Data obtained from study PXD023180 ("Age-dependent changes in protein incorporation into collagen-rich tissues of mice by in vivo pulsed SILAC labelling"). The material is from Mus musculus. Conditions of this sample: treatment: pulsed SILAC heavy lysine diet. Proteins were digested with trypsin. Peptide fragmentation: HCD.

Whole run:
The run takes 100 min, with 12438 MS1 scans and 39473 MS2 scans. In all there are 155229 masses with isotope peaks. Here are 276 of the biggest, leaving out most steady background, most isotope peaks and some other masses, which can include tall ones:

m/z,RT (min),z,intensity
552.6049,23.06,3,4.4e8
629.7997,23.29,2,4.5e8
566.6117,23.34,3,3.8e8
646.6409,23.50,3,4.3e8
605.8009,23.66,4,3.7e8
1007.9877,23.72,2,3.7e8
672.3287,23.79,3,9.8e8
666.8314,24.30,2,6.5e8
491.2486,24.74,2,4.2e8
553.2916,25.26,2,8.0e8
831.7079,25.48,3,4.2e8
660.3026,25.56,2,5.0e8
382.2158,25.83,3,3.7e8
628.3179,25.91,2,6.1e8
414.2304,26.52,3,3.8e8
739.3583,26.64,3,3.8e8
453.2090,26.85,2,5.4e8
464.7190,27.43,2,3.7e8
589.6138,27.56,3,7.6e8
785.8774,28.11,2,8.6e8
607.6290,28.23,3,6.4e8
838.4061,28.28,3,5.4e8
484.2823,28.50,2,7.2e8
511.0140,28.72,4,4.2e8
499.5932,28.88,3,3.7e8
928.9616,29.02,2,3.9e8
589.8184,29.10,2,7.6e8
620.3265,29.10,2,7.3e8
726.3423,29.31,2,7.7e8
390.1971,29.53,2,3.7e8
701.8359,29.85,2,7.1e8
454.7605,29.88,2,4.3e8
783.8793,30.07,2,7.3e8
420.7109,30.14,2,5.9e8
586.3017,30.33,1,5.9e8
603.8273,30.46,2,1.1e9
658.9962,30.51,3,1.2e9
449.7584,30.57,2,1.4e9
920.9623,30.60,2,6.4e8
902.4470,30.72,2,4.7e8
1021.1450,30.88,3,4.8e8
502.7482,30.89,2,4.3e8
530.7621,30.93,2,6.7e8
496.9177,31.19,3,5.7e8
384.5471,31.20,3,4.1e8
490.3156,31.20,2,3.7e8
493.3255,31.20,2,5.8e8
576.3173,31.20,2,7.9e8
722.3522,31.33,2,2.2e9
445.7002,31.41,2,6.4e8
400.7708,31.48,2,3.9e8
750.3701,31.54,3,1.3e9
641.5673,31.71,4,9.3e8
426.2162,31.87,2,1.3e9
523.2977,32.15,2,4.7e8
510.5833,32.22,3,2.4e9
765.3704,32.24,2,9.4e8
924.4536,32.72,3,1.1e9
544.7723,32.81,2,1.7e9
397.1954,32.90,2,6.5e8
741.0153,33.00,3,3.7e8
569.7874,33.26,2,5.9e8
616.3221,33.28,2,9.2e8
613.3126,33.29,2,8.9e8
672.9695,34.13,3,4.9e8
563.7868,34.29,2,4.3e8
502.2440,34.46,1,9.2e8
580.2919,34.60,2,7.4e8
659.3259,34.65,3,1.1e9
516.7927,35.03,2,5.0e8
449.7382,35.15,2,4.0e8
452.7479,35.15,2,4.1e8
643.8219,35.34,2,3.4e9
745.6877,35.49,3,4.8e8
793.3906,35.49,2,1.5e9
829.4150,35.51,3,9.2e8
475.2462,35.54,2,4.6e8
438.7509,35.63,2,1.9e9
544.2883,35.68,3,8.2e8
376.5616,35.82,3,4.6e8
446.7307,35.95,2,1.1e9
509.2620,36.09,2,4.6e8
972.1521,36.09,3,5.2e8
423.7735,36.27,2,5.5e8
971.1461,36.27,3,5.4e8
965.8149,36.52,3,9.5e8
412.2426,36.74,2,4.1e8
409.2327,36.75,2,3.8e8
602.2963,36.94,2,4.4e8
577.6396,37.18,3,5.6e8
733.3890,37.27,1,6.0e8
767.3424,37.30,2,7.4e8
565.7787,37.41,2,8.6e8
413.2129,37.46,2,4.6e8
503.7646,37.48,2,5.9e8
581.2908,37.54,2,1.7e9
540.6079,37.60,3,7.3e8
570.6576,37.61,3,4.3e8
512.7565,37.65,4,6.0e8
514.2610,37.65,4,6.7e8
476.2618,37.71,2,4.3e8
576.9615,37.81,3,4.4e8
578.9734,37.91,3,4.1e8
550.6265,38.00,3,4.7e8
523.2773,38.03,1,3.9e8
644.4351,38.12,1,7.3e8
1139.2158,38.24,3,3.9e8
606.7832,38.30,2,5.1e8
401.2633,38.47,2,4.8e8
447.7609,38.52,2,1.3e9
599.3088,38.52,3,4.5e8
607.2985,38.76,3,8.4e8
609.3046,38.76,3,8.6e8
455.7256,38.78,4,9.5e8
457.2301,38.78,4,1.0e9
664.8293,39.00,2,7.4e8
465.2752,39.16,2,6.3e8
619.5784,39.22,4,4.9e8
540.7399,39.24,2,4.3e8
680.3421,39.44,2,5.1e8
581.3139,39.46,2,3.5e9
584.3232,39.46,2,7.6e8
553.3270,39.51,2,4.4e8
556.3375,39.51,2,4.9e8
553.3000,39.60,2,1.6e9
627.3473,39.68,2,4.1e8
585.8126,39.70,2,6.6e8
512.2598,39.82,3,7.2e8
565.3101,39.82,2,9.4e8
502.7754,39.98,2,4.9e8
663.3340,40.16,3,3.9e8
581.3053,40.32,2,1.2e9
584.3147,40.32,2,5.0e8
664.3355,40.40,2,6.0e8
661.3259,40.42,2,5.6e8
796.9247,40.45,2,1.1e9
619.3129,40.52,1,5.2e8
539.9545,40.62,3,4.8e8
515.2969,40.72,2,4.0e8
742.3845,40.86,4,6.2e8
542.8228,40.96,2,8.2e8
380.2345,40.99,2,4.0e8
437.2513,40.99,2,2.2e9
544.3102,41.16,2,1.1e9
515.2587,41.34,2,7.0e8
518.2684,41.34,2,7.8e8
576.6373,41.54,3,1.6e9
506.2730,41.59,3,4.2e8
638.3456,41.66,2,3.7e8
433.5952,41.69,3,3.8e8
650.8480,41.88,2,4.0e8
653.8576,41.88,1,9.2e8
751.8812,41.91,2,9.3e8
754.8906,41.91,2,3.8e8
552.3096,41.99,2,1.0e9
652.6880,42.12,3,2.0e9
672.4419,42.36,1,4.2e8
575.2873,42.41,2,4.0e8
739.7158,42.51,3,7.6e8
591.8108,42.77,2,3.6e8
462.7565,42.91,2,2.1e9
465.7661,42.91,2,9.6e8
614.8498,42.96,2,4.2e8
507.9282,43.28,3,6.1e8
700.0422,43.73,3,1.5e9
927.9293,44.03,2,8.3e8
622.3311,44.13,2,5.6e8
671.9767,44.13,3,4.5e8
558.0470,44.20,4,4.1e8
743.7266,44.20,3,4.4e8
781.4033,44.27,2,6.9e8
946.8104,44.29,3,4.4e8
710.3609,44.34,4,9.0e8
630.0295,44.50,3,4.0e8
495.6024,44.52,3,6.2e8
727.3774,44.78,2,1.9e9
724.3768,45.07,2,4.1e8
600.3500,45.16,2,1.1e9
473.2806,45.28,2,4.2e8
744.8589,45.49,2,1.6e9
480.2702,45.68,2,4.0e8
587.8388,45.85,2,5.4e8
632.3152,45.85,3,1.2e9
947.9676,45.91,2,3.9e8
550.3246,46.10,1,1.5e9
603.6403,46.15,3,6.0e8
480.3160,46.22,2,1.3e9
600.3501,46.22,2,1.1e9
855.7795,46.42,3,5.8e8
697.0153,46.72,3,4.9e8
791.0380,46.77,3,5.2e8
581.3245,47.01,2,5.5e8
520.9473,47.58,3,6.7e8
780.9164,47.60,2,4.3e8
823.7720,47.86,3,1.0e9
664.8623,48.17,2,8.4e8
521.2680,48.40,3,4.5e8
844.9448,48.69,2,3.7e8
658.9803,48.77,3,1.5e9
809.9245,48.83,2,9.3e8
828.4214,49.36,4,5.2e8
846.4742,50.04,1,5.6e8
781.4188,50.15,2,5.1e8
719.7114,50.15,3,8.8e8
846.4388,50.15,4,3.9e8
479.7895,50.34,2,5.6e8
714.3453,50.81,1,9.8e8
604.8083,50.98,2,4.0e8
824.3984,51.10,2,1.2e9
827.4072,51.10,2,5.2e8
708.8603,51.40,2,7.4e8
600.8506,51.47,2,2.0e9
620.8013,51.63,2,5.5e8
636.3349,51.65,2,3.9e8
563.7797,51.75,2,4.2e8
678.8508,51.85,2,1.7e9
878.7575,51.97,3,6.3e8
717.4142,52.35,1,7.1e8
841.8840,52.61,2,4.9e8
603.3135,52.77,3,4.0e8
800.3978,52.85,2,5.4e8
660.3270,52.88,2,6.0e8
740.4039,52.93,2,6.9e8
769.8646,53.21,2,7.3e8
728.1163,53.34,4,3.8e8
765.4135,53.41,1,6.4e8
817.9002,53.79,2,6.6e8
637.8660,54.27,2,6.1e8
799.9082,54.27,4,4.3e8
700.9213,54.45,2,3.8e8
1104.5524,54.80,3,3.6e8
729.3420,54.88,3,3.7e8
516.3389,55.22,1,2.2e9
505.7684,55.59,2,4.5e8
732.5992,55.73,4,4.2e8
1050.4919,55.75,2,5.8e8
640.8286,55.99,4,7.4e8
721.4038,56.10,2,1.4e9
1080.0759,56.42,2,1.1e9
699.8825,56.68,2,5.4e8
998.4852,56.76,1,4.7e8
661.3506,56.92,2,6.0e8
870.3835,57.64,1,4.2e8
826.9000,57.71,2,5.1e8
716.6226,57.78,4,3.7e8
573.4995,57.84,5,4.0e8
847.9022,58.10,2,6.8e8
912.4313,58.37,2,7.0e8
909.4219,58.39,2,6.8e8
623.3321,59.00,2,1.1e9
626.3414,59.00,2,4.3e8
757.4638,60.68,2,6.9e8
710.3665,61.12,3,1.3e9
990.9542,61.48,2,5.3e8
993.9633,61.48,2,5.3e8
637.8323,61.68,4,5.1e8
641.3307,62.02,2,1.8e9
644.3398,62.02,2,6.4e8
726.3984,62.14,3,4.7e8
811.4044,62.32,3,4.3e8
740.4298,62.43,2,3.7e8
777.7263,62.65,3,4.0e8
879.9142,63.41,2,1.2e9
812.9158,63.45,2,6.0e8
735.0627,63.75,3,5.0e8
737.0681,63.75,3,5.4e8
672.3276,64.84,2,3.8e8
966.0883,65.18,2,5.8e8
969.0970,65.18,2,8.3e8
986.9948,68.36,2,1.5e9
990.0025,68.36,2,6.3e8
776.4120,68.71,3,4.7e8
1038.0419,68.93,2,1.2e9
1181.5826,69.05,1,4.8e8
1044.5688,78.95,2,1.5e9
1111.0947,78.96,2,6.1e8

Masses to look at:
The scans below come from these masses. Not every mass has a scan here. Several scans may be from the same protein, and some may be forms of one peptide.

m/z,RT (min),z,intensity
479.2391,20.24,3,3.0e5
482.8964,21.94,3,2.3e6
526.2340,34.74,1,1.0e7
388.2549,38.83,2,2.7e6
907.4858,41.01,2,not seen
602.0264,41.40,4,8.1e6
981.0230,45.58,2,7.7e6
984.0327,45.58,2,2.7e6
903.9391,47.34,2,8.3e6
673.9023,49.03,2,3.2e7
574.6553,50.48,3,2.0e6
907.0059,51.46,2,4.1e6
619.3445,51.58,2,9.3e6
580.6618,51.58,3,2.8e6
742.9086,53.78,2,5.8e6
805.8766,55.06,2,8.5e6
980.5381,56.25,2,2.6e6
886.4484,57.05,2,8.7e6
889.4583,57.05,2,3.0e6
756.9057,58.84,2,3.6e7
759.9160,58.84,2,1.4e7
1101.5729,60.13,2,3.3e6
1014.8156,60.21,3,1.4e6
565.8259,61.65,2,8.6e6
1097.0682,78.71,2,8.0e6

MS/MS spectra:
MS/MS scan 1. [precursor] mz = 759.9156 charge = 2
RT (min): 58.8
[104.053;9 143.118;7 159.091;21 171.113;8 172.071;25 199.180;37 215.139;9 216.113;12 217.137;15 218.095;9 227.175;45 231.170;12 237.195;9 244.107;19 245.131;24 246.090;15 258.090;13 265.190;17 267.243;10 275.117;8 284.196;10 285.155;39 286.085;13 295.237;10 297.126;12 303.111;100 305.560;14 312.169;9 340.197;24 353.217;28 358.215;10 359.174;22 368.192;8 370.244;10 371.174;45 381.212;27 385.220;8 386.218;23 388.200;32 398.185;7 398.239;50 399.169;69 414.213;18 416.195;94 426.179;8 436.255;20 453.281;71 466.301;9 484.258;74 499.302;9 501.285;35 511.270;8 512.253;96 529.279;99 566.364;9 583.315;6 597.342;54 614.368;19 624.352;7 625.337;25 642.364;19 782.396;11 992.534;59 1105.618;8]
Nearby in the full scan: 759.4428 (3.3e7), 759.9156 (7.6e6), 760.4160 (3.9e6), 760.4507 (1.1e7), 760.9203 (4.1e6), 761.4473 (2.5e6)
Assignment: GIGWIPIGSLDQEK[+6.0201] [55%]; else other [45%]
Marked peaks: 143.118: a2; 159.091: immonium W; 171.113: b2; 386.218: a4; 414.213: b4; 624.352: b6; 782.396: y7; 992.534: y9; 1105.618: y10

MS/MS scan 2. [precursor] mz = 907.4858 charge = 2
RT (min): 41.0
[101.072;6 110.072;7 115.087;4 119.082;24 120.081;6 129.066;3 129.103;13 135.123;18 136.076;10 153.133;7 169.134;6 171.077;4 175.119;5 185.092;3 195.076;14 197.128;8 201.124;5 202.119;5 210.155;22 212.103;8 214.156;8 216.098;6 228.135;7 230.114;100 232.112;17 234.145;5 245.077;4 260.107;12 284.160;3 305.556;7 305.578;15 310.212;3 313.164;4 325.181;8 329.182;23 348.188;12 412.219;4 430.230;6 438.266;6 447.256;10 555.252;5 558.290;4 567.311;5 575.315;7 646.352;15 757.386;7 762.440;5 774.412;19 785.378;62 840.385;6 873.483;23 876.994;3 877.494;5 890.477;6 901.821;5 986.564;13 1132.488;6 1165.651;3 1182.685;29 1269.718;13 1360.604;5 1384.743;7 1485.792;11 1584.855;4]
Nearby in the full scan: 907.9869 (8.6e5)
Assignment: TQVTDSPVLVQAQVNSK [99%]
Marked peaks: 101.072: immonium Q; 129.103: y1-H2O; 169.134: internal PV-CO; 185.092: internal SP; 197.128: internal PV; 201.124: internal VT; 202.119: a2; 212.103: b2-H2O; 228.135: internal QV; 230.114: b2; 234.145: y2; 284.160: internal SPV; 310.212: internal PVL; 329.182: b3; 348.188: y3; 412.219: b4-H2O; 430.230: b4; 447.256: y4; 558.290: y5-NH3; 575.315: y5; 646.352: y6; 757.386: y7-NH3; 774.412: y7; 873.483: y8; 986.564: y9; 1165.651: y11-NH3; 1182.685: y11; 1269.718: y12; 1384.743: y13; 1485.792: y14; 1584.855: y15

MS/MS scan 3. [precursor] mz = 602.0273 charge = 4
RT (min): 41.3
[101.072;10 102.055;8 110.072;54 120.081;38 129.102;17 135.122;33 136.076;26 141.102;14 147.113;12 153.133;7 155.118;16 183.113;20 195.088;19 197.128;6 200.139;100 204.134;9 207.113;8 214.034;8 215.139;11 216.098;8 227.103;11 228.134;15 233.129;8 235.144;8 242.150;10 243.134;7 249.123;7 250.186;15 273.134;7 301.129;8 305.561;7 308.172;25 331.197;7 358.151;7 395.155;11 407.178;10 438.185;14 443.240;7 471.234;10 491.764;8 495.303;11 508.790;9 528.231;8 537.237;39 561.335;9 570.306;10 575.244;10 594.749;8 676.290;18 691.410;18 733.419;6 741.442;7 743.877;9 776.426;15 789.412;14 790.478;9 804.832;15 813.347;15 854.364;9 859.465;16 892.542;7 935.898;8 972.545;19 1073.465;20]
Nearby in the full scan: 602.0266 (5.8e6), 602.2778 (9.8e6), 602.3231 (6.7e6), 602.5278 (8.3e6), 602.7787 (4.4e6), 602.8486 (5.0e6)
Assignment: NILGHYVGSFEDPYHTHC[+57.0215]MK [99%]
Marked peaks: 102.055: immonium E; 110.072: immonium H; 120.081: immonium F; 129.102: y1-H2O; 136.076: immonium Y; 147.113: y1; 195.088: internal GH; 200.139: a2; 228.134: b2; 273.134: internal HY-CO; 301.129: internal HY; 308.172: internal LGH; 358.151: internal GHY; 407.178: y6^2+; 438.185: y3; 471.234: internal LGHY; 528.231: y8-H2O^2+; 537.237: y8^2+; 575.244: y4; 594.749: y9^2+; 676.290: y5; 804.832: y13^2+; 813.347: y6; 854.364: y14^2+; 935.898: y15^2+; 1073.465: y8

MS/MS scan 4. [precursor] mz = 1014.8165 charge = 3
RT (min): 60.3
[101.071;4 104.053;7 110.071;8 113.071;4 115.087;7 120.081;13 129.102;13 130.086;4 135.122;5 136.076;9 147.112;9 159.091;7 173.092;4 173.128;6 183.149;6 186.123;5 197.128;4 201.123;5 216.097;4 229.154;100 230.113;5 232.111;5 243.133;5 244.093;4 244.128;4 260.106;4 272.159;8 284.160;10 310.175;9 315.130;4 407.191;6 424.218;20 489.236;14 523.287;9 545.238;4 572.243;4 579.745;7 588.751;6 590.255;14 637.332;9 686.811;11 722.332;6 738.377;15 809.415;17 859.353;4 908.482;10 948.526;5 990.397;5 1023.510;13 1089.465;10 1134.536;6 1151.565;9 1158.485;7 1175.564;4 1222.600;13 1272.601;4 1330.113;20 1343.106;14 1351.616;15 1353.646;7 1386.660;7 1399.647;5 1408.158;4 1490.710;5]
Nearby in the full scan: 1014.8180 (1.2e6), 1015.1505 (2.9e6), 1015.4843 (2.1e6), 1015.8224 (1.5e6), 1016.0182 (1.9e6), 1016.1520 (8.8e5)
Assignment: TSYHTPGDMVSITAARMAQDVATNVNYK picked at isotope +1 [99%]
Marked peaks: 101.071: immonium Q; 104.053: immonium M; 110.071: immonium H; 129.102: y1-H2O; 130.086: y1-NH3; 136.076: immonium Y; 147.112: y1; 173.092: internal TA; 173.128: internal SI-CO; 201.123: internal SI; 216.097: internal TN; 244.093: internal QD; 244.128: internal TAA; 272.159: internal VAT; 310.175: y2; 315.130: internal AQD; 407.191: y3-NH3; 424.218: y3; 523.287: y4; 545.238: b10^2+; 572.243: b5-H2O; 579.745: b11-H2O^2+; 588.751: b11^2+; 590.255: b5; 637.332: y5; 686.811: b13-H2O^2+; 722.332: b14-H2O^2+; 738.377: y6; 809.415: y7; 859.353: b8; 908.482: y8; 990.397: b9; 1023.510: y9; 1089.465: b10; 1134.536: y10-NH3; 1151.565: y10; 1158.485: b11-H2O; 1222.600: y11; 1353.646: y12

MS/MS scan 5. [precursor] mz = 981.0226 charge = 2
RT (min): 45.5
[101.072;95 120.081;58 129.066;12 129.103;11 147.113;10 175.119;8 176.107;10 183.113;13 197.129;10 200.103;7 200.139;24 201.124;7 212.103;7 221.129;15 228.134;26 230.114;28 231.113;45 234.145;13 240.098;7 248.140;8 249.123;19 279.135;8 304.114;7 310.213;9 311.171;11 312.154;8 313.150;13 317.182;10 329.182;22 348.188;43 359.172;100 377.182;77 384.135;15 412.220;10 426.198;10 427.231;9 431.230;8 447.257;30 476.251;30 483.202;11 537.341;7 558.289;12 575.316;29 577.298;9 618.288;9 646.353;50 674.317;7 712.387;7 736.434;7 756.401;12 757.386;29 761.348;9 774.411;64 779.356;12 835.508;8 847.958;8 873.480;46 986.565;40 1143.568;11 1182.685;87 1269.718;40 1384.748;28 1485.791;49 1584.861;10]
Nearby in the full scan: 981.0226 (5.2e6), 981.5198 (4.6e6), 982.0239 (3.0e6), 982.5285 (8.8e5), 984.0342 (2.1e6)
Compared with scan 2, the neutral mass is about 147.07 Da heavier. Shared peaks include scan 2's y7, y8, y9, y11, y12, y13, y14 and y15. Moved by the same mass: scan 2's b2 to 377.182 (b3 here), b3 to 476.251 (b4 here), b4 to 577.298 (b5 here).
Assignment: FTQVTDSPVLVQAQVNSK [99%]
Marked peaks: 101.072: immonium Q; 120.081: immonium F; 129.103: y1-H2O; 147.113: y1; 183.113: internal VT-H2O; 197.129: internal PV; 200.103: internal QA; 200.139: internal QV-CO; 201.124: internal VT; 212.103: internal TQ-H2O; 221.129: a2; 228.134: internal QV; 230.114: internal TQ; 231.113: b2-H2O; 234.145: y2; 249.123: b2; 304.114: internal TDS; 310.213: internal PVL; 311.171: internal TQV-H2O; 329.182: internal TQV; 348.188: y3; 359.172: b3-H2O; 377.182: b3; 427.231: internal VQAQ; 447.257: y4; 476.251: b4; 537.341: internal PVLVQ; 558.289: y5-NH3; 575.316: y5; 577.298: b5; 646.353: y6; 674.317: b6-H2O; 756.401: y7-H2O; 757.386: y7-NH3; 761.348: b7-H2O; 774.411: y7; 779.356: b7; 847.958: y16-H2O^2+; 873.480: y8; 986.565: y9; 1182.685: y11; 1269.718: y12; 1384.748: y13; 1485.791: y14; 1584.861: y15

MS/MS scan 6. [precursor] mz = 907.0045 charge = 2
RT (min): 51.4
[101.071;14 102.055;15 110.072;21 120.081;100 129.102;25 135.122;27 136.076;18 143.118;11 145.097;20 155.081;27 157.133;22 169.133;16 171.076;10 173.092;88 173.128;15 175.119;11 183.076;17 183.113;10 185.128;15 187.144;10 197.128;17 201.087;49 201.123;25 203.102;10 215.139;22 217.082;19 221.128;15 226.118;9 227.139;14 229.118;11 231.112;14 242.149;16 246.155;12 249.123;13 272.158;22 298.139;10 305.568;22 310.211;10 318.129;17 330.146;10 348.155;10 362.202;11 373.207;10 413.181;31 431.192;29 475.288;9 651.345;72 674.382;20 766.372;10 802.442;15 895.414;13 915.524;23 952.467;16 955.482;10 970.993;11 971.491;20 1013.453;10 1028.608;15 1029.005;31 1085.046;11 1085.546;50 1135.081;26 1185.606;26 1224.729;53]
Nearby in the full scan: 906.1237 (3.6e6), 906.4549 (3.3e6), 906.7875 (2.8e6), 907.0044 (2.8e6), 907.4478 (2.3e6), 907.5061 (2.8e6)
Assignment: TAVTDTPVLLQAQLNTK [99%]
Marked peaks: 101.071: immonium Q; 129.102: y1-H2O; 145.097: a2; 155.081: b2-H2O; 173.092: b2; 272.158: b3; 310.211: internal PVL; 318.129: internal TDT; 362.202: y3; 373.207: b4; 475.288: y4; 674.382: y6; 802.442: y7; 915.524: y8; 1028.608: y9; 1224.729: y11

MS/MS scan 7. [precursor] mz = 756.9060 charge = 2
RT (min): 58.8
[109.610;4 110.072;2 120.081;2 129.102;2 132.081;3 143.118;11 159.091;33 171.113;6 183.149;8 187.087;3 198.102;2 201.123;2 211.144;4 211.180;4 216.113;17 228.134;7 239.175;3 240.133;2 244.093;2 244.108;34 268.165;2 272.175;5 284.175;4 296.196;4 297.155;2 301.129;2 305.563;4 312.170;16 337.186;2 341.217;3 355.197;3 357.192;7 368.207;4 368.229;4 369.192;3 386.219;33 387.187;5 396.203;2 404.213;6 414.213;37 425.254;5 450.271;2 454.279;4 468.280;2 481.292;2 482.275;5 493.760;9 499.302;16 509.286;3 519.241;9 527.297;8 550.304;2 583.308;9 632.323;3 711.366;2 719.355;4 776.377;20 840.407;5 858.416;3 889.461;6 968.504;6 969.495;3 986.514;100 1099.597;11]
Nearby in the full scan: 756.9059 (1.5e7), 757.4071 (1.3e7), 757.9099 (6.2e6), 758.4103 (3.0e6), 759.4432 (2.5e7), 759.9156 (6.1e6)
Assignment: GIGWIPIGSLDQEK [99%]
Marked peaks: 129.102: y1-H2O; 143.118: a2; 159.091: immonium W; 171.113: b2; 183.149: internal IP-CO; 201.123: internal SL; 211.144: internal IP; 216.113: internal GW-CO; 228.134: b3; 244.093: internal DQ; 244.108: internal GW; 268.165: internal PIG; 355.197: internal PIGS; 357.192: internal IGW; 386.219: a4; 387.187: y3-NH3; 396.203: b4-H2O; 404.213: y3; 414.213: b4; 468.280: internal PIGSL; 493.760: y9^2+; 499.302: a5; 509.286: b5-H2O; 519.241: y4; 527.297: b5; 550.304: y10^2+; 583.308: internal PIGSLD; 632.323: y5; 719.355: y6; 776.377: y7; 889.461: y8; 968.504: y9-H2O; 969.495: y9-NH3; 986.514: y9; 1099.597: y10

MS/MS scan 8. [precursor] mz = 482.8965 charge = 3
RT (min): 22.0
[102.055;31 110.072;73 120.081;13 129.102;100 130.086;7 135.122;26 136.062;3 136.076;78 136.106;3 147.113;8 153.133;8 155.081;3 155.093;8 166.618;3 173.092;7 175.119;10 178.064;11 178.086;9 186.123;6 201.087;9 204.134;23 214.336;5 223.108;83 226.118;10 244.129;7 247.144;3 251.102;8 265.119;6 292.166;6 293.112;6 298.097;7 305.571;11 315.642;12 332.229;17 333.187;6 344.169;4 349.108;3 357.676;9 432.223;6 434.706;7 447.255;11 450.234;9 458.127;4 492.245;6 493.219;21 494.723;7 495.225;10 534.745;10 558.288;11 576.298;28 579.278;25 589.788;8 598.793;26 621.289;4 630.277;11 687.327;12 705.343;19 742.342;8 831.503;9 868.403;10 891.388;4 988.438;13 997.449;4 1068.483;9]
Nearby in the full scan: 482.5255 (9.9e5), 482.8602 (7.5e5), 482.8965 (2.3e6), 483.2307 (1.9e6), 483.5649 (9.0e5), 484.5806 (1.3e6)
Assignment: SYKAEYEEDKGK [99%]
Marked peaks: 102.055: immonium E; 129.102: y1-H2O; 130.086: y1-NH3; 136.076: immonium Y; 147.113: y1; 166.618: y3^2+; 173.092: internal AE-CO; 186.123: y2-H2O; 201.087: internal AE; 204.134: y2; 223.108: a2; 244.129: internal DK; 251.102: b2; 265.119: internal EY-CO; 292.166: internal YK; 293.112: internal EY; 332.229: y3; 344.169: y6-H2O^2+; 432.223: b4-H2O; 434.706: y7^2+; 447.255: y4; 450.234: b4; 492.245: internal YKAE; 534.745: y9^2+; 558.288: y5-H2O; 576.298: y5; 579.278: b5; 589.788: y10-H2O^2+; 598.793: y10^2+; 687.327: y6-H2O; 705.343: y6; 742.342: b6; 868.403: y7; 997.449: y8; 1068.483: y9
Another precursor seems to contribute: HC[+57.0215]C[+57.0215]PGGFHC[+57.0215]SAR [z=3] - 175.119: y1; 298.097: b2; 333.187: y3; 458.127: b3; 493.219: y4; 630.277: y5; 891.388: y8; 988.438: y9

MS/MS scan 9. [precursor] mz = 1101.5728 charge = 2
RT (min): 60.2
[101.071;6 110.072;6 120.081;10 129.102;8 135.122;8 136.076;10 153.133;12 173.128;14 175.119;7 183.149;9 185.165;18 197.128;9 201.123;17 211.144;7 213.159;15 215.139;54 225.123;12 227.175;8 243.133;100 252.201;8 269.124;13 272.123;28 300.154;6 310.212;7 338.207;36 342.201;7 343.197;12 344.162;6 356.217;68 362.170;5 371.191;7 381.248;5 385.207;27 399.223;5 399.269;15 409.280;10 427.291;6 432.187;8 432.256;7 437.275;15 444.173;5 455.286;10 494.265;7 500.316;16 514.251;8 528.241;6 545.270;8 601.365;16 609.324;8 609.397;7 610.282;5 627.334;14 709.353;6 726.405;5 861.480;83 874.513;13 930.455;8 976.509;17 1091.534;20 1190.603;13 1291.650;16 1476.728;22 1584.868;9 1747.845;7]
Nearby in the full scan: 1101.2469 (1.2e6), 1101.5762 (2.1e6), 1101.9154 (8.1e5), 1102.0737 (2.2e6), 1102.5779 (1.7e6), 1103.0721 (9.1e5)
Assignment: EILVGDVGQTVDDPYTTFVK[+6.0201] [99%]
Marked peaks: 101.071: immonium Q; 120.081: immonium F; 135.122: y1-H2O; 136.076: immonium Y; 153.133: y1; 173.128: internal TV-CO; 185.165: internal LV-CO; 201.123: internal TV; 213.159: internal LV; 215.139: a2; 225.123: b2-H2O; 227.175: internal IL; 243.133: b2; 252.201: y2; 272.123: internal VGD; 338.207: b3-H2O; 344.162: internal PYT-H2O; 356.217: b3; 362.170: internal PYT; 371.191: internal VGDV; 385.207: internal LVGD; 399.269: y3; 427.291: a4; 437.275: b4-H2O; 455.286: b4; 500.316: y4; 601.365: y5; 609.324: b6-H2O; 610.282: internal PYTTF; 627.334: b6; 709.353: internal PYTTFV; 726.405: b7; 861.480: y7; 976.509: y8; 1091.534: y9; 1190.603: y10; 1291.650: y11; 1476.728: y13; 1747.845: y16

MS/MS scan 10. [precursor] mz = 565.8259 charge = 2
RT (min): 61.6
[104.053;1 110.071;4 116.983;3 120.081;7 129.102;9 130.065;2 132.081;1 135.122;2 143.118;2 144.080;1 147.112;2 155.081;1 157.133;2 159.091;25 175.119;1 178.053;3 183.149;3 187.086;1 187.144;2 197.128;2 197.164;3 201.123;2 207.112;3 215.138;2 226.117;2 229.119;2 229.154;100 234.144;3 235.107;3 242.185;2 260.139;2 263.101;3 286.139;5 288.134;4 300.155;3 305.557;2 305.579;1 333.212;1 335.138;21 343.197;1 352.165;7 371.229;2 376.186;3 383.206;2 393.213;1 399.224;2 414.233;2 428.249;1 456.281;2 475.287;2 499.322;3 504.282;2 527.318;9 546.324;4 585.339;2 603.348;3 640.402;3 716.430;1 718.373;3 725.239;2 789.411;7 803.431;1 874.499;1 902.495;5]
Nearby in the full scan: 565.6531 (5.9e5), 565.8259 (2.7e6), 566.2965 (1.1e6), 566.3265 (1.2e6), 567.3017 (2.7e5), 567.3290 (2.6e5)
Assignment: FDIKVDAIPL [99%]
Marked peaks: 120.081: immonium F; 201.123: internal DI-CO; 229.119: internal DI; 229.154: y2; 235.107: a2; 242.185: internal IK; 263.101: b2; 286.139: internal VDA; 300.155: internal DAI; 343.197: internal KVD; 376.186: b3; 399.224: internal VDAI; 414.233: internal KVDA; 456.281: internal DIKV; 504.282: b4; 585.339: b5-H2O; 603.348: b5; 718.373: b6; 789.411: b7; 874.499: a8; 902.495: b8

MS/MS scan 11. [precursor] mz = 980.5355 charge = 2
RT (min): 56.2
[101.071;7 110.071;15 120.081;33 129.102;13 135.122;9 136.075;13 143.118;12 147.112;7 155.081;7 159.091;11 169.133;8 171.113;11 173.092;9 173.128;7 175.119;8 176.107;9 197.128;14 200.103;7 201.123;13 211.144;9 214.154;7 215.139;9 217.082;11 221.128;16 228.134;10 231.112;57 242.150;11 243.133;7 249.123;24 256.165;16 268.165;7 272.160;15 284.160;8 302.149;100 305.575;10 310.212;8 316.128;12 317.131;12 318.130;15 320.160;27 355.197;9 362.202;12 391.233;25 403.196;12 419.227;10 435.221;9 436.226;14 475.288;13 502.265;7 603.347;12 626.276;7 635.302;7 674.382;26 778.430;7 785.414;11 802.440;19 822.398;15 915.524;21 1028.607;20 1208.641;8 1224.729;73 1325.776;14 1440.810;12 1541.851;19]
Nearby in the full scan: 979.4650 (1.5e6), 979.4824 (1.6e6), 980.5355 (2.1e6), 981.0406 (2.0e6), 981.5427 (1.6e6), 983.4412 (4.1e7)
Relative to scan 6, the neutral mass is about 147.06 Da heavier. Shared peaks include scan 6's y3, y4, y6, y7, y8, y9 and y11. Moved by the same mass: scan 6's b2 to 320.160 (b3 here), b3 to 419.227 (b4 here).
Assignment: FTAVTDTPVLLQAQLNTK [90%]
Marked peaks: 101.071: immonium Q; 120.081: immonium F; 129.102: y1-H2O; 143.118: internal AV-CO; 147.112: y1; 155.081: internal TA-H2O; 169.133: internal PV-CO; 171.113: internal AV; 173.092: internal TA; 173.128: internal VT-CO; 197.128: internal PV; 200.103: internal QA; 201.123: internal VT; 214.154: internal LQ-CO; 217.082: internal TD; 221.128: a2; 228.134: internal LN; 231.112: b2-H2O; 242.150: internal LQ; 249.123: b2; 272.160: internal TAV; 302.149: b3-H2O; 310.212: internal PVL; 318.130: internal TDT; 320.160: b3; 362.202: y3; 391.233: a4; 419.227: b4; 475.288: y4; 502.265: b5-H2O; 603.347: y5; 635.302: b6; 674.382: y6; 785.414: y7-NH3; 802.440: y7; 915.524: y8; 1028.607: y9; 1224.729: y11; 1325.776: y12; 1440.810: y13; 1541.851: y14

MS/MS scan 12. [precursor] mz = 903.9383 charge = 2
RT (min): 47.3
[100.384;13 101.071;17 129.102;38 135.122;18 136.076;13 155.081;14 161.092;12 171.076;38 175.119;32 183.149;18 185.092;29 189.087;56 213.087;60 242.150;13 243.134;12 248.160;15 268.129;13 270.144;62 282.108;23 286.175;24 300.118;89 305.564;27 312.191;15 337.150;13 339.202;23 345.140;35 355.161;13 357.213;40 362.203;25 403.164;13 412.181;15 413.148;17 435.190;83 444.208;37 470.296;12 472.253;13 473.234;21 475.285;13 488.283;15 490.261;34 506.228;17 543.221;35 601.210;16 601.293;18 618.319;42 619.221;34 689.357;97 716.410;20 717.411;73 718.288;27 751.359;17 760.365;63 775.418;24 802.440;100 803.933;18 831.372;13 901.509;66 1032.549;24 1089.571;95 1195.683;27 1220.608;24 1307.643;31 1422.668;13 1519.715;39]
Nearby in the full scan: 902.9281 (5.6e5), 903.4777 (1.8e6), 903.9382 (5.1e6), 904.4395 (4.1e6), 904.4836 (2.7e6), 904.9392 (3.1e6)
Assignment: TSVPDSMGMVLAQQNTK [99%]
Marked peaks: 101.071: immonium Q; 129.102: y1-H2O; 161.092: a2; 171.076: b2-H2O; 185.092: internal PD-CO; 189.087: b2; 213.087: internal PD; 248.160: y2; 270.144: b3-H2O; 282.108: internal PDS-H2O; 300.118: internal PDS; 362.203: y3; 472.253: y4-H2O; 473.234: y4-NH3; 490.261: y4; 601.293: y5-NH3; 618.319: y5; 619.221: internal PDSMGM; 689.357: y6; 751.359: y14-H2O^2+; 760.365: y14^2+; 802.440: y7; 901.509: y8; 1032.549: y9; 1089.571: y10; 1220.608: y11; 1307.643: y12; 1422.668: y13; 1519.715: y14

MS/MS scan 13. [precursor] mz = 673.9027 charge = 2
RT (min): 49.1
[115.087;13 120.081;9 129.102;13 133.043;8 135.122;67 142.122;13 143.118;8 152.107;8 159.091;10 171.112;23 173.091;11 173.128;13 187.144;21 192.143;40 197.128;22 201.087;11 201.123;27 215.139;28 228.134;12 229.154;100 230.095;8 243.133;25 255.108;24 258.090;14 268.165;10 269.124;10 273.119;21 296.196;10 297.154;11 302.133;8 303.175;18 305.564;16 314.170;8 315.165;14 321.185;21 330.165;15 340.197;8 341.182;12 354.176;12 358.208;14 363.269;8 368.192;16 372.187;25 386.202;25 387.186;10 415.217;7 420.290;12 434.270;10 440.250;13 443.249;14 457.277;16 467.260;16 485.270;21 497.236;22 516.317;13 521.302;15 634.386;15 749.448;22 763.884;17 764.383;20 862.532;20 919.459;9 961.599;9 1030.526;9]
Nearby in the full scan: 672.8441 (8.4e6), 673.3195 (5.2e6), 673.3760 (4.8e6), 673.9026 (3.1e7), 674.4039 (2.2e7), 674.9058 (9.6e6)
Assignment: LGGSAVISLEGK[+6.0201]PL [99%]
Marked peaks: 143.118: a2; 171.112: b2; 228.134: b3; 229.154: y2; 273.119: internal GGSA; 297.154: b4-H2O; 303.175: internal EGK[+6.0201]-H2O; 315.165: b4; 321.185: internal EGK[+6.0201]; 330.165: internal SLE; 358.208: a5; 363.269: y3; 368.192: b5-H2O; 386.202: b5; 387.186: internal SLEG; 420.290: y4; 434.270: internal LEGK[+6.0201]; 443.249: internal ISLE; 457.277: a6; 467.260: b6-H2O; 485.270: b6; 749.448: y7; 862.532: y8; 961.599: y9

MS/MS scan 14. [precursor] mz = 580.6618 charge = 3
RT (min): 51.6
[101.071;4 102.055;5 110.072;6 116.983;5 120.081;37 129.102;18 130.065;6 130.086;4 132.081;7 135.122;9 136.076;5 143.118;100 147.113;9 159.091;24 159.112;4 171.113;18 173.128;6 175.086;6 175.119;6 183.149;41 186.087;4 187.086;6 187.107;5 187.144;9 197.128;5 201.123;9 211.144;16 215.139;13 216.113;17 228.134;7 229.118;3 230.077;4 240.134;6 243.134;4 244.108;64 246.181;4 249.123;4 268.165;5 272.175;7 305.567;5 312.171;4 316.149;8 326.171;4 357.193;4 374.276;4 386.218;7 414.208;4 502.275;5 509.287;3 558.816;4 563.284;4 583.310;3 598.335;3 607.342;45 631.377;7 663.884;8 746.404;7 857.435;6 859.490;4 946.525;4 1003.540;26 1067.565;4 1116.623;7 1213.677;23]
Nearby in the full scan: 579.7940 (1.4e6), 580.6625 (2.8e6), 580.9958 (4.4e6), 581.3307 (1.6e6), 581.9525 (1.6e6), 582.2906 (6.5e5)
Against scan 7, this peptide measures about 227.17 Da heavier. Shared peaks include scan 7's b2 and b3. Shifted by that mass: that scan's y3 to 631.377 (y5 here), y4 to 746.404 (y6 here), y5 to 859.490 (y7 here), y6 to 946.525 (y8 here), y7 to 1003.540 (y9 here).
Assignment: GIGWIPIGSLDQEKVK [99%]
Marked peaks: 101.071: immonium Q; 102.055: immonium E; 129.102: y1-H2O; 130.086: y1-NH3; 143.118: a2; 147.113: y1; 159.091: immonium W; 171.113: b2; 173.128: internal SL-CO; 183.149: internal IP-CO; 201.123: internal SL; 211.144: internal IP; 216.113: internal GW-CO; 228.134: b3; 229.118: internal LD; 244.108: internal GW; 246.181: y2; 268.165: internal PIG; 316.149: internal SLD; 357.193: internal IGW; 374.276: y3; 502.275: y9^2+; 509.287: b5-H2O; 558.816: y10^2+; 583.310: internal PIGSLD; 598.335: y11-H2O^2+; 607.342: y11^2+; 631.377: y5; 663.884: y12^2+; 746.404: y6; 859.490: y7; 946.525: y8; 1003.540: y9; 1116.623: y10; 1213.677: y11

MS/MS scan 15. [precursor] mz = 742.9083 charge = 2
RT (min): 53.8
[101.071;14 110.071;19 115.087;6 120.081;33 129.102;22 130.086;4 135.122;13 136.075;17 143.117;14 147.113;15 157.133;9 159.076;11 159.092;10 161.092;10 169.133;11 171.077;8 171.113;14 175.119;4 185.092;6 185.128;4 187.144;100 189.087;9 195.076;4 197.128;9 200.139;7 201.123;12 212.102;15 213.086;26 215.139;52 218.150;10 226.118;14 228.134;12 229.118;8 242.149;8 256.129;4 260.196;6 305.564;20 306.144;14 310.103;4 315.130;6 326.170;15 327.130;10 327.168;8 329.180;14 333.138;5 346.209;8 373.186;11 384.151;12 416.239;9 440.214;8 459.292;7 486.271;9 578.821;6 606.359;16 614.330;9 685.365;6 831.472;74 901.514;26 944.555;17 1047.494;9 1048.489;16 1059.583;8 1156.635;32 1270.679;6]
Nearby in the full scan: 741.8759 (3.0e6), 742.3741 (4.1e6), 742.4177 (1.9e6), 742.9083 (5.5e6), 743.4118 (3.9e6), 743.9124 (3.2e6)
Assignment: TLNPDLPQFLQAK [99%]
Marked peaks: 101.071: immonium Q; 120.081: immonium F; 129.102: y1-H2O; 130.086: y1-NH3; 147.113: y1; 185.092: internal PD-CO; 187.144: a2; 197.128: b2-H2O; 200.139: y2-H2O; 201.123: y2-NH3; 212.102: internal NP; 213.086: internal PD; 215.139: b2; 218.150: y2; 226.118: internal PQ; 228.134: internal LN; 229.118: internal DL; 242.149: internal LQ; 326.170: internal PDL; 327.130: internal NPD; 329.180: b3; 346.209: y3; 373.186: internal PQF; 416.239: y7^2+; 440.214: internal LNPD; 459.292: y4; 486.271: internal LPQF; 578.821: y10^2+; 606.359: y5; 614.330: internal PQFLQ; 685.365: internal PQFLQA; 831.472: y7; 944.555: y8; 1059.583: y9; 1156.635: y10; 1270.679: y11

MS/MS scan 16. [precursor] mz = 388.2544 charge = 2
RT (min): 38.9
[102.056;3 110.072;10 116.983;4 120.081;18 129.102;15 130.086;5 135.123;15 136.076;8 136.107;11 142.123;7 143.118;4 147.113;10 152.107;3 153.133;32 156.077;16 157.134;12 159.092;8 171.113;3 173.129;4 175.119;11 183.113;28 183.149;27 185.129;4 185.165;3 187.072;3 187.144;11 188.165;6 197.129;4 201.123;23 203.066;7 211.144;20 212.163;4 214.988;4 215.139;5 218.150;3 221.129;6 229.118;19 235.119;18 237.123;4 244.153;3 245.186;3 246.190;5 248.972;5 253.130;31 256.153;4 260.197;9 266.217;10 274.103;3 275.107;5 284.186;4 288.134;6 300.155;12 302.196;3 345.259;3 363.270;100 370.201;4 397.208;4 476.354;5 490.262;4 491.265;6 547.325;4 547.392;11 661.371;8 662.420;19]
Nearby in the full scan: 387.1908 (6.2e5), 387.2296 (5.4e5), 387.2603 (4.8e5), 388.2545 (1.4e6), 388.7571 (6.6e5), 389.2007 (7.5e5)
Assignment: IDAIPIK[+6.0201] [50%]; else LDAIPIK[+6.0201] [50%]
The I/L forms fit the peaks equally well.
Marked peaks for the leading candidate: 135.123: y1-H2O; 136.107: y1-NH3; 153.133: y1; 201.123: a2; 229.118: b2; 266.217: y2; 300.155: b3; 345.259: y3-H2O; 363.270: y3; 397.208: internal DAIP; 476.354: y4; 547.392: y5; 662.420: y6

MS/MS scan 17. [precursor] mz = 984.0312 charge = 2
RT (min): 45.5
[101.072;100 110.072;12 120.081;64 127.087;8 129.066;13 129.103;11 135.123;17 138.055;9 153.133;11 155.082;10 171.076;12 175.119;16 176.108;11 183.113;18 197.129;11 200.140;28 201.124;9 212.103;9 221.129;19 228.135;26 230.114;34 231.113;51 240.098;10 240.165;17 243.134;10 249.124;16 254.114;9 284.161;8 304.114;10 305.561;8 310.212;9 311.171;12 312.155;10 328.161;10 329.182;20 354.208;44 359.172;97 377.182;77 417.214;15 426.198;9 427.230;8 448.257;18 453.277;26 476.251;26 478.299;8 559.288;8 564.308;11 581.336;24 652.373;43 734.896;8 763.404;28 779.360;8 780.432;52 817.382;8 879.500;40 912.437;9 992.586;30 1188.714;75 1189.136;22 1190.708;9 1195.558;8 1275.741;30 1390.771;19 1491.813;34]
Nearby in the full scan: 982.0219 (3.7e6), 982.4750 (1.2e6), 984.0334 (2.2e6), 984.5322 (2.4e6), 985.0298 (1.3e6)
Compared with scan 5, the neutral mass is about 6.02 Da heavier. Recurring here: that scan's b2, b3, b4 and b7. Moved by the same mass: scan 5's y1 to 153.133, y2 to 240.165, y3 to 354.208, y4 to 453.277, y5 to 581.336.
Assignment: FTQVTDSPVLVQAQVNSK[+6.0201] [99%]
Marked peaks: 101.072: immonium Q; 120.081: immonium F; 135.123: y1-H2O; 153.133: y1; 183.113: internal VT-H2O; 197.129: internal PV; 200.140: internal QV-CO; 201.124: internal VT; 212.103: internal TQ-H2O; 221.129: a2; 228.135: internal QV; 230.114: internal TQ; 231.113: b2-H2O; 240.165: y2; 249.124: b2; 284.161: internal SPV; 304.114: internal TDS; 310.212: internal PVL; 311.171: internal TQV-H2O; 328.161: internal QAQ; 329.182: internal TQV; 354.208: y3; 359.172: b3-H2O; 377.182: b3; 427.230: internal VQAQ; 448.257: a4; 453.277: y4; 476.251: b4; 559.288: b5-H2O; 564.308: y5-NH3; 581.336: y5; 652.373: y6; 763.404: y7-NH3; 779.360: b7; 780.432: y7; 879.500: y8; 992.586: y9; 1188.714: y11; 1275.741: y12; 1390.771: y13; 1491.813: y14

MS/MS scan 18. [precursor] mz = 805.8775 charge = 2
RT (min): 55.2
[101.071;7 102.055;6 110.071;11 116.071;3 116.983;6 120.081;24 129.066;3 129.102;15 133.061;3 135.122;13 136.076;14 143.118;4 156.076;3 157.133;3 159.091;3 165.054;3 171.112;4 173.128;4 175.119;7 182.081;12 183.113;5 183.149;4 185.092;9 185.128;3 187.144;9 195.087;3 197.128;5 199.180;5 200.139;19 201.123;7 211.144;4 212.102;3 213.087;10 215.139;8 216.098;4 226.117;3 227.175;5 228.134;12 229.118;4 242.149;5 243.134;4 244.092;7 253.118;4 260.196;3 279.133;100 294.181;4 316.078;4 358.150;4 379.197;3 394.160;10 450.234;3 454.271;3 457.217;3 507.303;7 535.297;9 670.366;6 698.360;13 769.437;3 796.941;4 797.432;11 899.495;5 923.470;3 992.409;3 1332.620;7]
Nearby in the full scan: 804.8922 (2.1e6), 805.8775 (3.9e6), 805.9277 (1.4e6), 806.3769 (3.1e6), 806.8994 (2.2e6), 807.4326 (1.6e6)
Assignment: NILGHYVGSFEDPY [99%]
Marked peaks: 102.055: immonium E; 110.071: immonium H; 120.081: immonium F; 136.076: immonium Y; 143.118: internal LG-CO; 171.112: internal LG; 182.081: y1; 185.092: internal DP-CO; 195.087: internal GH; 199.180: internal IL-CO; 200.139: a2; 213.087: internal DP; 227.175: internal IL; 228.134: b2; 279.133: y2; 358.150: internal GHY; 394.160: y3; 457.217: internal GHYV; 507.303: a5; 535.297: b5; 670.366: a6; 698.360: b6; 769.437: a7; 797.432: b7; 923.470: b9-H2O; 1332.620: b12

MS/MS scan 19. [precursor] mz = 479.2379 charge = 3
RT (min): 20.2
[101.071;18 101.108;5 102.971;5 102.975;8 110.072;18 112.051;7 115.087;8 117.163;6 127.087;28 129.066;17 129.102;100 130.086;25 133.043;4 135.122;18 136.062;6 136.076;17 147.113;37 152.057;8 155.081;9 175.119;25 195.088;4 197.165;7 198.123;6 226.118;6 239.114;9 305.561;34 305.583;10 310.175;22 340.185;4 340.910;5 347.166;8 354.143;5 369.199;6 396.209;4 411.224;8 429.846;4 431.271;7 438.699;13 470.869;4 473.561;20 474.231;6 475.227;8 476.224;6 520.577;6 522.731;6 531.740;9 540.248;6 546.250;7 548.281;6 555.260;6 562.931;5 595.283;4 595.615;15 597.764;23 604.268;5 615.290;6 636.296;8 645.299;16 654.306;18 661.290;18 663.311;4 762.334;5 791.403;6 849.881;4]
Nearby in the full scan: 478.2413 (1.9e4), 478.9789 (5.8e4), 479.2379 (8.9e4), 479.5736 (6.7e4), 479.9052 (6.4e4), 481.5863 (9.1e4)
Assignment: KLDQC[+57.0215]KDHTYK [99%]
Marked peaks: 101.071: immonium Q; 101.108: a1; 110.072: immonium H; 129.102: y1-H2O; 130.086: y1-NH3; 133.043: immonium C(cam); 136.076: immonium Y; 147.113: y1; 310.175: y2; 340.185: b3-NH3; 354.143: internal DHT; 396.209: y6^2+; 411.224: y3; 473.561: p-NH3^3+; 476.224: y7^2+; 531.740: y8-NH3^2+; 540.248: y8^2+; 548.281: y4; 555.260: b9-NH3^2+; 597.764: y9^2+; 636.296: b10-H2O^2+; 645.299: b5; 654.306: y10^2+; 663.311: y5; 791.403: y6

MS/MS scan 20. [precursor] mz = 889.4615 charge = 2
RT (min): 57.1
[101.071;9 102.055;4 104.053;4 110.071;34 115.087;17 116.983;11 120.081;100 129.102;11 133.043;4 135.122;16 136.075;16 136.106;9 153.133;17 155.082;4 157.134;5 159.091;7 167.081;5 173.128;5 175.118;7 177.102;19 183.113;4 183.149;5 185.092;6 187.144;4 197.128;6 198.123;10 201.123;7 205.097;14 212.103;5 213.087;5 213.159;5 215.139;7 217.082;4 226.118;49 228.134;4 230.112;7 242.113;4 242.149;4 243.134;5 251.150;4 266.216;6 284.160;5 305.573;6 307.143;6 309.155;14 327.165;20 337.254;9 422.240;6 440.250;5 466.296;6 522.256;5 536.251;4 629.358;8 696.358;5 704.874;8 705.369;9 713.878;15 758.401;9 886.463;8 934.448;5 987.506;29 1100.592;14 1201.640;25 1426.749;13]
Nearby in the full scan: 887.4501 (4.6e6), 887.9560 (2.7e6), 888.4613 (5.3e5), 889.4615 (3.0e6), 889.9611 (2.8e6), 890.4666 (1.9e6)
Assignment: GFFPQTITQEYEAIK[+6.0201] [99%]
Marked peaks: 101.071: immonium Q; 102.055: immonium E; 120.081: immonium F; 135.122: y1-H2O; 136.075: immonium Y; 136.106: y1-NH3; 153.133: y1; 177.102: a2; 187.144: internal TI-CO; 197.128: internal TI-H2O; 198.123: internal PQ-CO; 205.097: b2; 212.103: internal QT-H2O; 215.139: internal TI; 226.118: internal PQ; 230.112: internal QT; 266.216: y2; 309.155: internal PQT-H2O; 327.165: internal PQT; 337.254: y3; 440.250: internal PQTI; 466.296: y4; 629.358: y5; 704.874: y12-H2O^2+; 705.369: y12-NH3^2+; 713.878: y12^2+; 758.401: y6; 886.463: y7; 987.506: y8; 1100.592: y9; 1201.640: y10; 1426.749: y12

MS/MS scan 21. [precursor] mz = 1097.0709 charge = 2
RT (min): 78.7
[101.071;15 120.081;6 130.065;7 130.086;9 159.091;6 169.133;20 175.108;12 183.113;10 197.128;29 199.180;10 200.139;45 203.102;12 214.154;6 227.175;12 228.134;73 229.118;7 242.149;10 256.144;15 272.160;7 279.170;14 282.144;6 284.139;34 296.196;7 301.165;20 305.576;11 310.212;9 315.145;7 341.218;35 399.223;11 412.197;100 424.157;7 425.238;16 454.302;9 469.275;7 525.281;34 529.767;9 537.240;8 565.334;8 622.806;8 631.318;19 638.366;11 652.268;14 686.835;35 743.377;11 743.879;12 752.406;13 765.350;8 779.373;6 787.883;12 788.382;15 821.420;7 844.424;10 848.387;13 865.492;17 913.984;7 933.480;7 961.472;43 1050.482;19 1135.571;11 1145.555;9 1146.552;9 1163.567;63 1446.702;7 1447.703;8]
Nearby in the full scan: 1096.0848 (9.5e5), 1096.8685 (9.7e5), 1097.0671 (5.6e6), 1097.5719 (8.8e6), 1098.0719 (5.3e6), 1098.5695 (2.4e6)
Assignment: TTPVIDGHNDLPWQLLNLF [99%]
Marked peaks: 101.071: immonium Q; 120.081: immonium F; 159.091: immonium W; 175.108: a2; 203.102: b2; 272.160: a3; 279.170: y2; 282.144: b3-H2O; 310.212: internal PVI; 341.218: internal LLN; 399.223: b4; 412.197: internal PWQ; 424.157: internal DGHN; 425.238: internal PVID; 454.302: internal LLNL; 469.275: internal QLLN; 525.281: internal LPWQ; 638.366: internal PWQLL; 752.406: internal PWQLLN; 779.373: b14-NH3^2+; 787.883: b14^2+; 788.382: b14^2+ isotope; 821.420: b8; 844.424: b15^2+; 1050.482: b10; 1135.571: a11; 1145.555: b11-H2O; 1146.552: b11-H2O isotope; 1163.567: b11; 1446.702: b13; 1447.703: b13 isotope

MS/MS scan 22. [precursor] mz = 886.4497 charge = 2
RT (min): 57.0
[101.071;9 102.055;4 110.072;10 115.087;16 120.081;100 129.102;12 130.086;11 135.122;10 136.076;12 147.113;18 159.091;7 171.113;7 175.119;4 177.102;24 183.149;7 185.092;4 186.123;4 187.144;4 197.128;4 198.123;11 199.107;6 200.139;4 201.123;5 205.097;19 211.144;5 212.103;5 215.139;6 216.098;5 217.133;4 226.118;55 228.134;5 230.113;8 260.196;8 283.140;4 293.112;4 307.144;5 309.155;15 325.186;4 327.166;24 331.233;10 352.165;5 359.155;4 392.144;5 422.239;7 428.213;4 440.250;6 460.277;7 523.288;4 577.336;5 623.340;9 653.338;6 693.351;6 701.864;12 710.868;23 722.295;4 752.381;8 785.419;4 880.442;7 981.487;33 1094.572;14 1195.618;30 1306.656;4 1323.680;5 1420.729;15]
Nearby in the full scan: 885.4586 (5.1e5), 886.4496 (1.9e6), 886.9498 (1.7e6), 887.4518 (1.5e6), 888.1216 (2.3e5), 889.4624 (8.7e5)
Compared with scan 20, the neutral mass is about 6.02 Da lighter. The peaks in common include that scan's b2. Shifted by that mass: scan 20's y1 to 147.113, y2 to 260.196, y3 to 331.233, y4 to 460.277, y5 to 623.340.
Assignment: GFFPQTITQEYEAIK [99%]
Marked peaks: 101.071: immonium Q; 102.055: immonium E; 120.081: immonium F; 129.102: y1-H2O; 130.086: y1-NH3; 136.076: immonium Y; 147.113: y1; 177.102: a2; 187.144: internal TI-CO; 197.128: internal TI-H2O; 198.123: internal PQ-CO; 205.097: b2; 212.103: internal QT-H2O; 215.139: internal TI; 226.118: internal PQ; 230.113: internal QT; 260.196: y2; 293.112: internal EY; 309.155: internal PQT-H2O; 327.166: internal PQT; 331.233: y3; 352.165: b3; 359.155: internal TQE; 440.250: internal PQTI; 460.277: y4; 623.340: y5; 653.338: y11-H2O^2+; 701.864: y12-H2O^2+; 710.868: y12^2+; 752.381: y6; 880.442: y7; 981.487: y8; 1094.572: y9; 1195.618: y10; 1306.656: y11-NH3; 1323.680: y11; 1420.729: y12

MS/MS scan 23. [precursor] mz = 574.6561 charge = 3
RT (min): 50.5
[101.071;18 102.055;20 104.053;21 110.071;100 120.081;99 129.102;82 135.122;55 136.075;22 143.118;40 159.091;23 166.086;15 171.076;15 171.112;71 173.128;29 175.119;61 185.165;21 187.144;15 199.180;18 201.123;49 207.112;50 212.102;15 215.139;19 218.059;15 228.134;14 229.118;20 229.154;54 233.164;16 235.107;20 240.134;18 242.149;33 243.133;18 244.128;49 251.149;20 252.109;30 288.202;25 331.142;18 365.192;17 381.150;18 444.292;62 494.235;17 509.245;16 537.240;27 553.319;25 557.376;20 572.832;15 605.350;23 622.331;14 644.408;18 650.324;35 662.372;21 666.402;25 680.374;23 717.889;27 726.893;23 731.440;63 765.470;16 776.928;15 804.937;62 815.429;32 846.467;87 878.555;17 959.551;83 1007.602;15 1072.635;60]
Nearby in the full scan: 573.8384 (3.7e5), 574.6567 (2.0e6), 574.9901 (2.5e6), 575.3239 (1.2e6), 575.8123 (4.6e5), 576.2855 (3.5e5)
Assignment: IGVEGGHLIDSSLGVLR [99%]
Marked peaks: 102.055: immonium E; 110.071: immonium H; 143.118: a2; 171.112: b2; 173.128: internal SL-CO; 175.119: y1; 201.123: internal SL; 229.118: internal VE; 251.149: internal HL; 252.109: internal GGH; 288.202: y2; 365.192: internal GGHL; 381.150: internal EGGH; 444.292: y4; 557.376: y5; 605.350: y11^2+; 622.331: a7; 644.408: y6; 650.324: b7; 662.372: y13^2+; 717.889: b15^2+; 726.893: y14^2+; 731.440: y7; 804.937: y16^2+; 846.467: y8; 959.551: y9; 1072.635: y10

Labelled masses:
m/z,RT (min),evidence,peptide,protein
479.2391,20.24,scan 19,KLDQC[+57.0215]KDHTYK,Neb
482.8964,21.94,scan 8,SYKAEYEEDKGK,Neb
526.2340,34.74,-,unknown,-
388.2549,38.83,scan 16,IDAIPIK[+6.0201] (I or L uncertain),Neb
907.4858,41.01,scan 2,TQVTDSPVLVQAQVNSK,Neb
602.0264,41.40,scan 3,NILGHYVGSFEDPYHTHC[+57.0215]MK,Neb
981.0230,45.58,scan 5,FTQVTDSPVLVQAQVNSK,Neb
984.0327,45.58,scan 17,FTQVTDSPVLVQAQVNSK[+6.0201],Neb
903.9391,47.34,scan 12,TSVPDSMGMVLAQQNTK,Neb
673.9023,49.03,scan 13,LGGSAVISLEGK[+6.0201]PL,Cfl1
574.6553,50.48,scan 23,IGVEGGHLIDSSLGVLR,Dpep1
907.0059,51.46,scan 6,TAVTDTPVLLQAQLNTK,Neb
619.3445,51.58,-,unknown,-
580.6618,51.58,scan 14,GIGWIPIGSLDQEKVK,Neb
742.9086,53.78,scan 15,TLNPDLPQFLQAK,Neb
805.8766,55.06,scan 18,NILGHYVGSFEDPY,Neb
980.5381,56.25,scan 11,FTAVTDTPVLLQAQLNTK,Neb
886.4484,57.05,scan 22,GFFPQTITQEYEAIK,Neb
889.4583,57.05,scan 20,GFFPQTITQEYEAIK[+6.0201],Neb
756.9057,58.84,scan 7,GIGWIPIGSLDQEK,Neb
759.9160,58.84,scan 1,GIGWIPIGSLDQEK[+6.0201] (uncertain),"Neb, if the peptide is right"
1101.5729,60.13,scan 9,EILVGDVGQTVDDPYTTFVK[+6.0201],Cfl1
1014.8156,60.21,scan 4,TSYHTPGDMVSITAARMAQDVATNVNYK picked at isotope +1,Neb
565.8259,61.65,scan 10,FDIKVDAIPL,Neb
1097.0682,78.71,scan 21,TTPVIDGHNDLPWQLLNLF,Dpep1

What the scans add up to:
- Scans 2, 3, 4, 5, 6, 7, 8, 10, 11, 12, 14, 15, 16, 17, 18, 19, 20 and 22: 16 peptides of Nebulin (Neb, A0A571BF58). These scans cover residues 424-443, 464-478, 497-514, 568-577, 699-710, 726-736, 744-761, 1063-1069, 1197-1212, 1268-1280, 1374-1401 and 1477-1493 of its 7523 residues. Scan 1 may belong here too.
- Scans 9 and 13: 2 peptides of Cofilin-1 (Cfl1, P18760). These scans cover residues 54-73 and 153-166 of its 166 residues.
- Scans 21 and 23: 2 peptides of Dipeptidase 1 (Dpep1, P31428). These scans cover residues 29-47 and 138-154 of its 410 residues.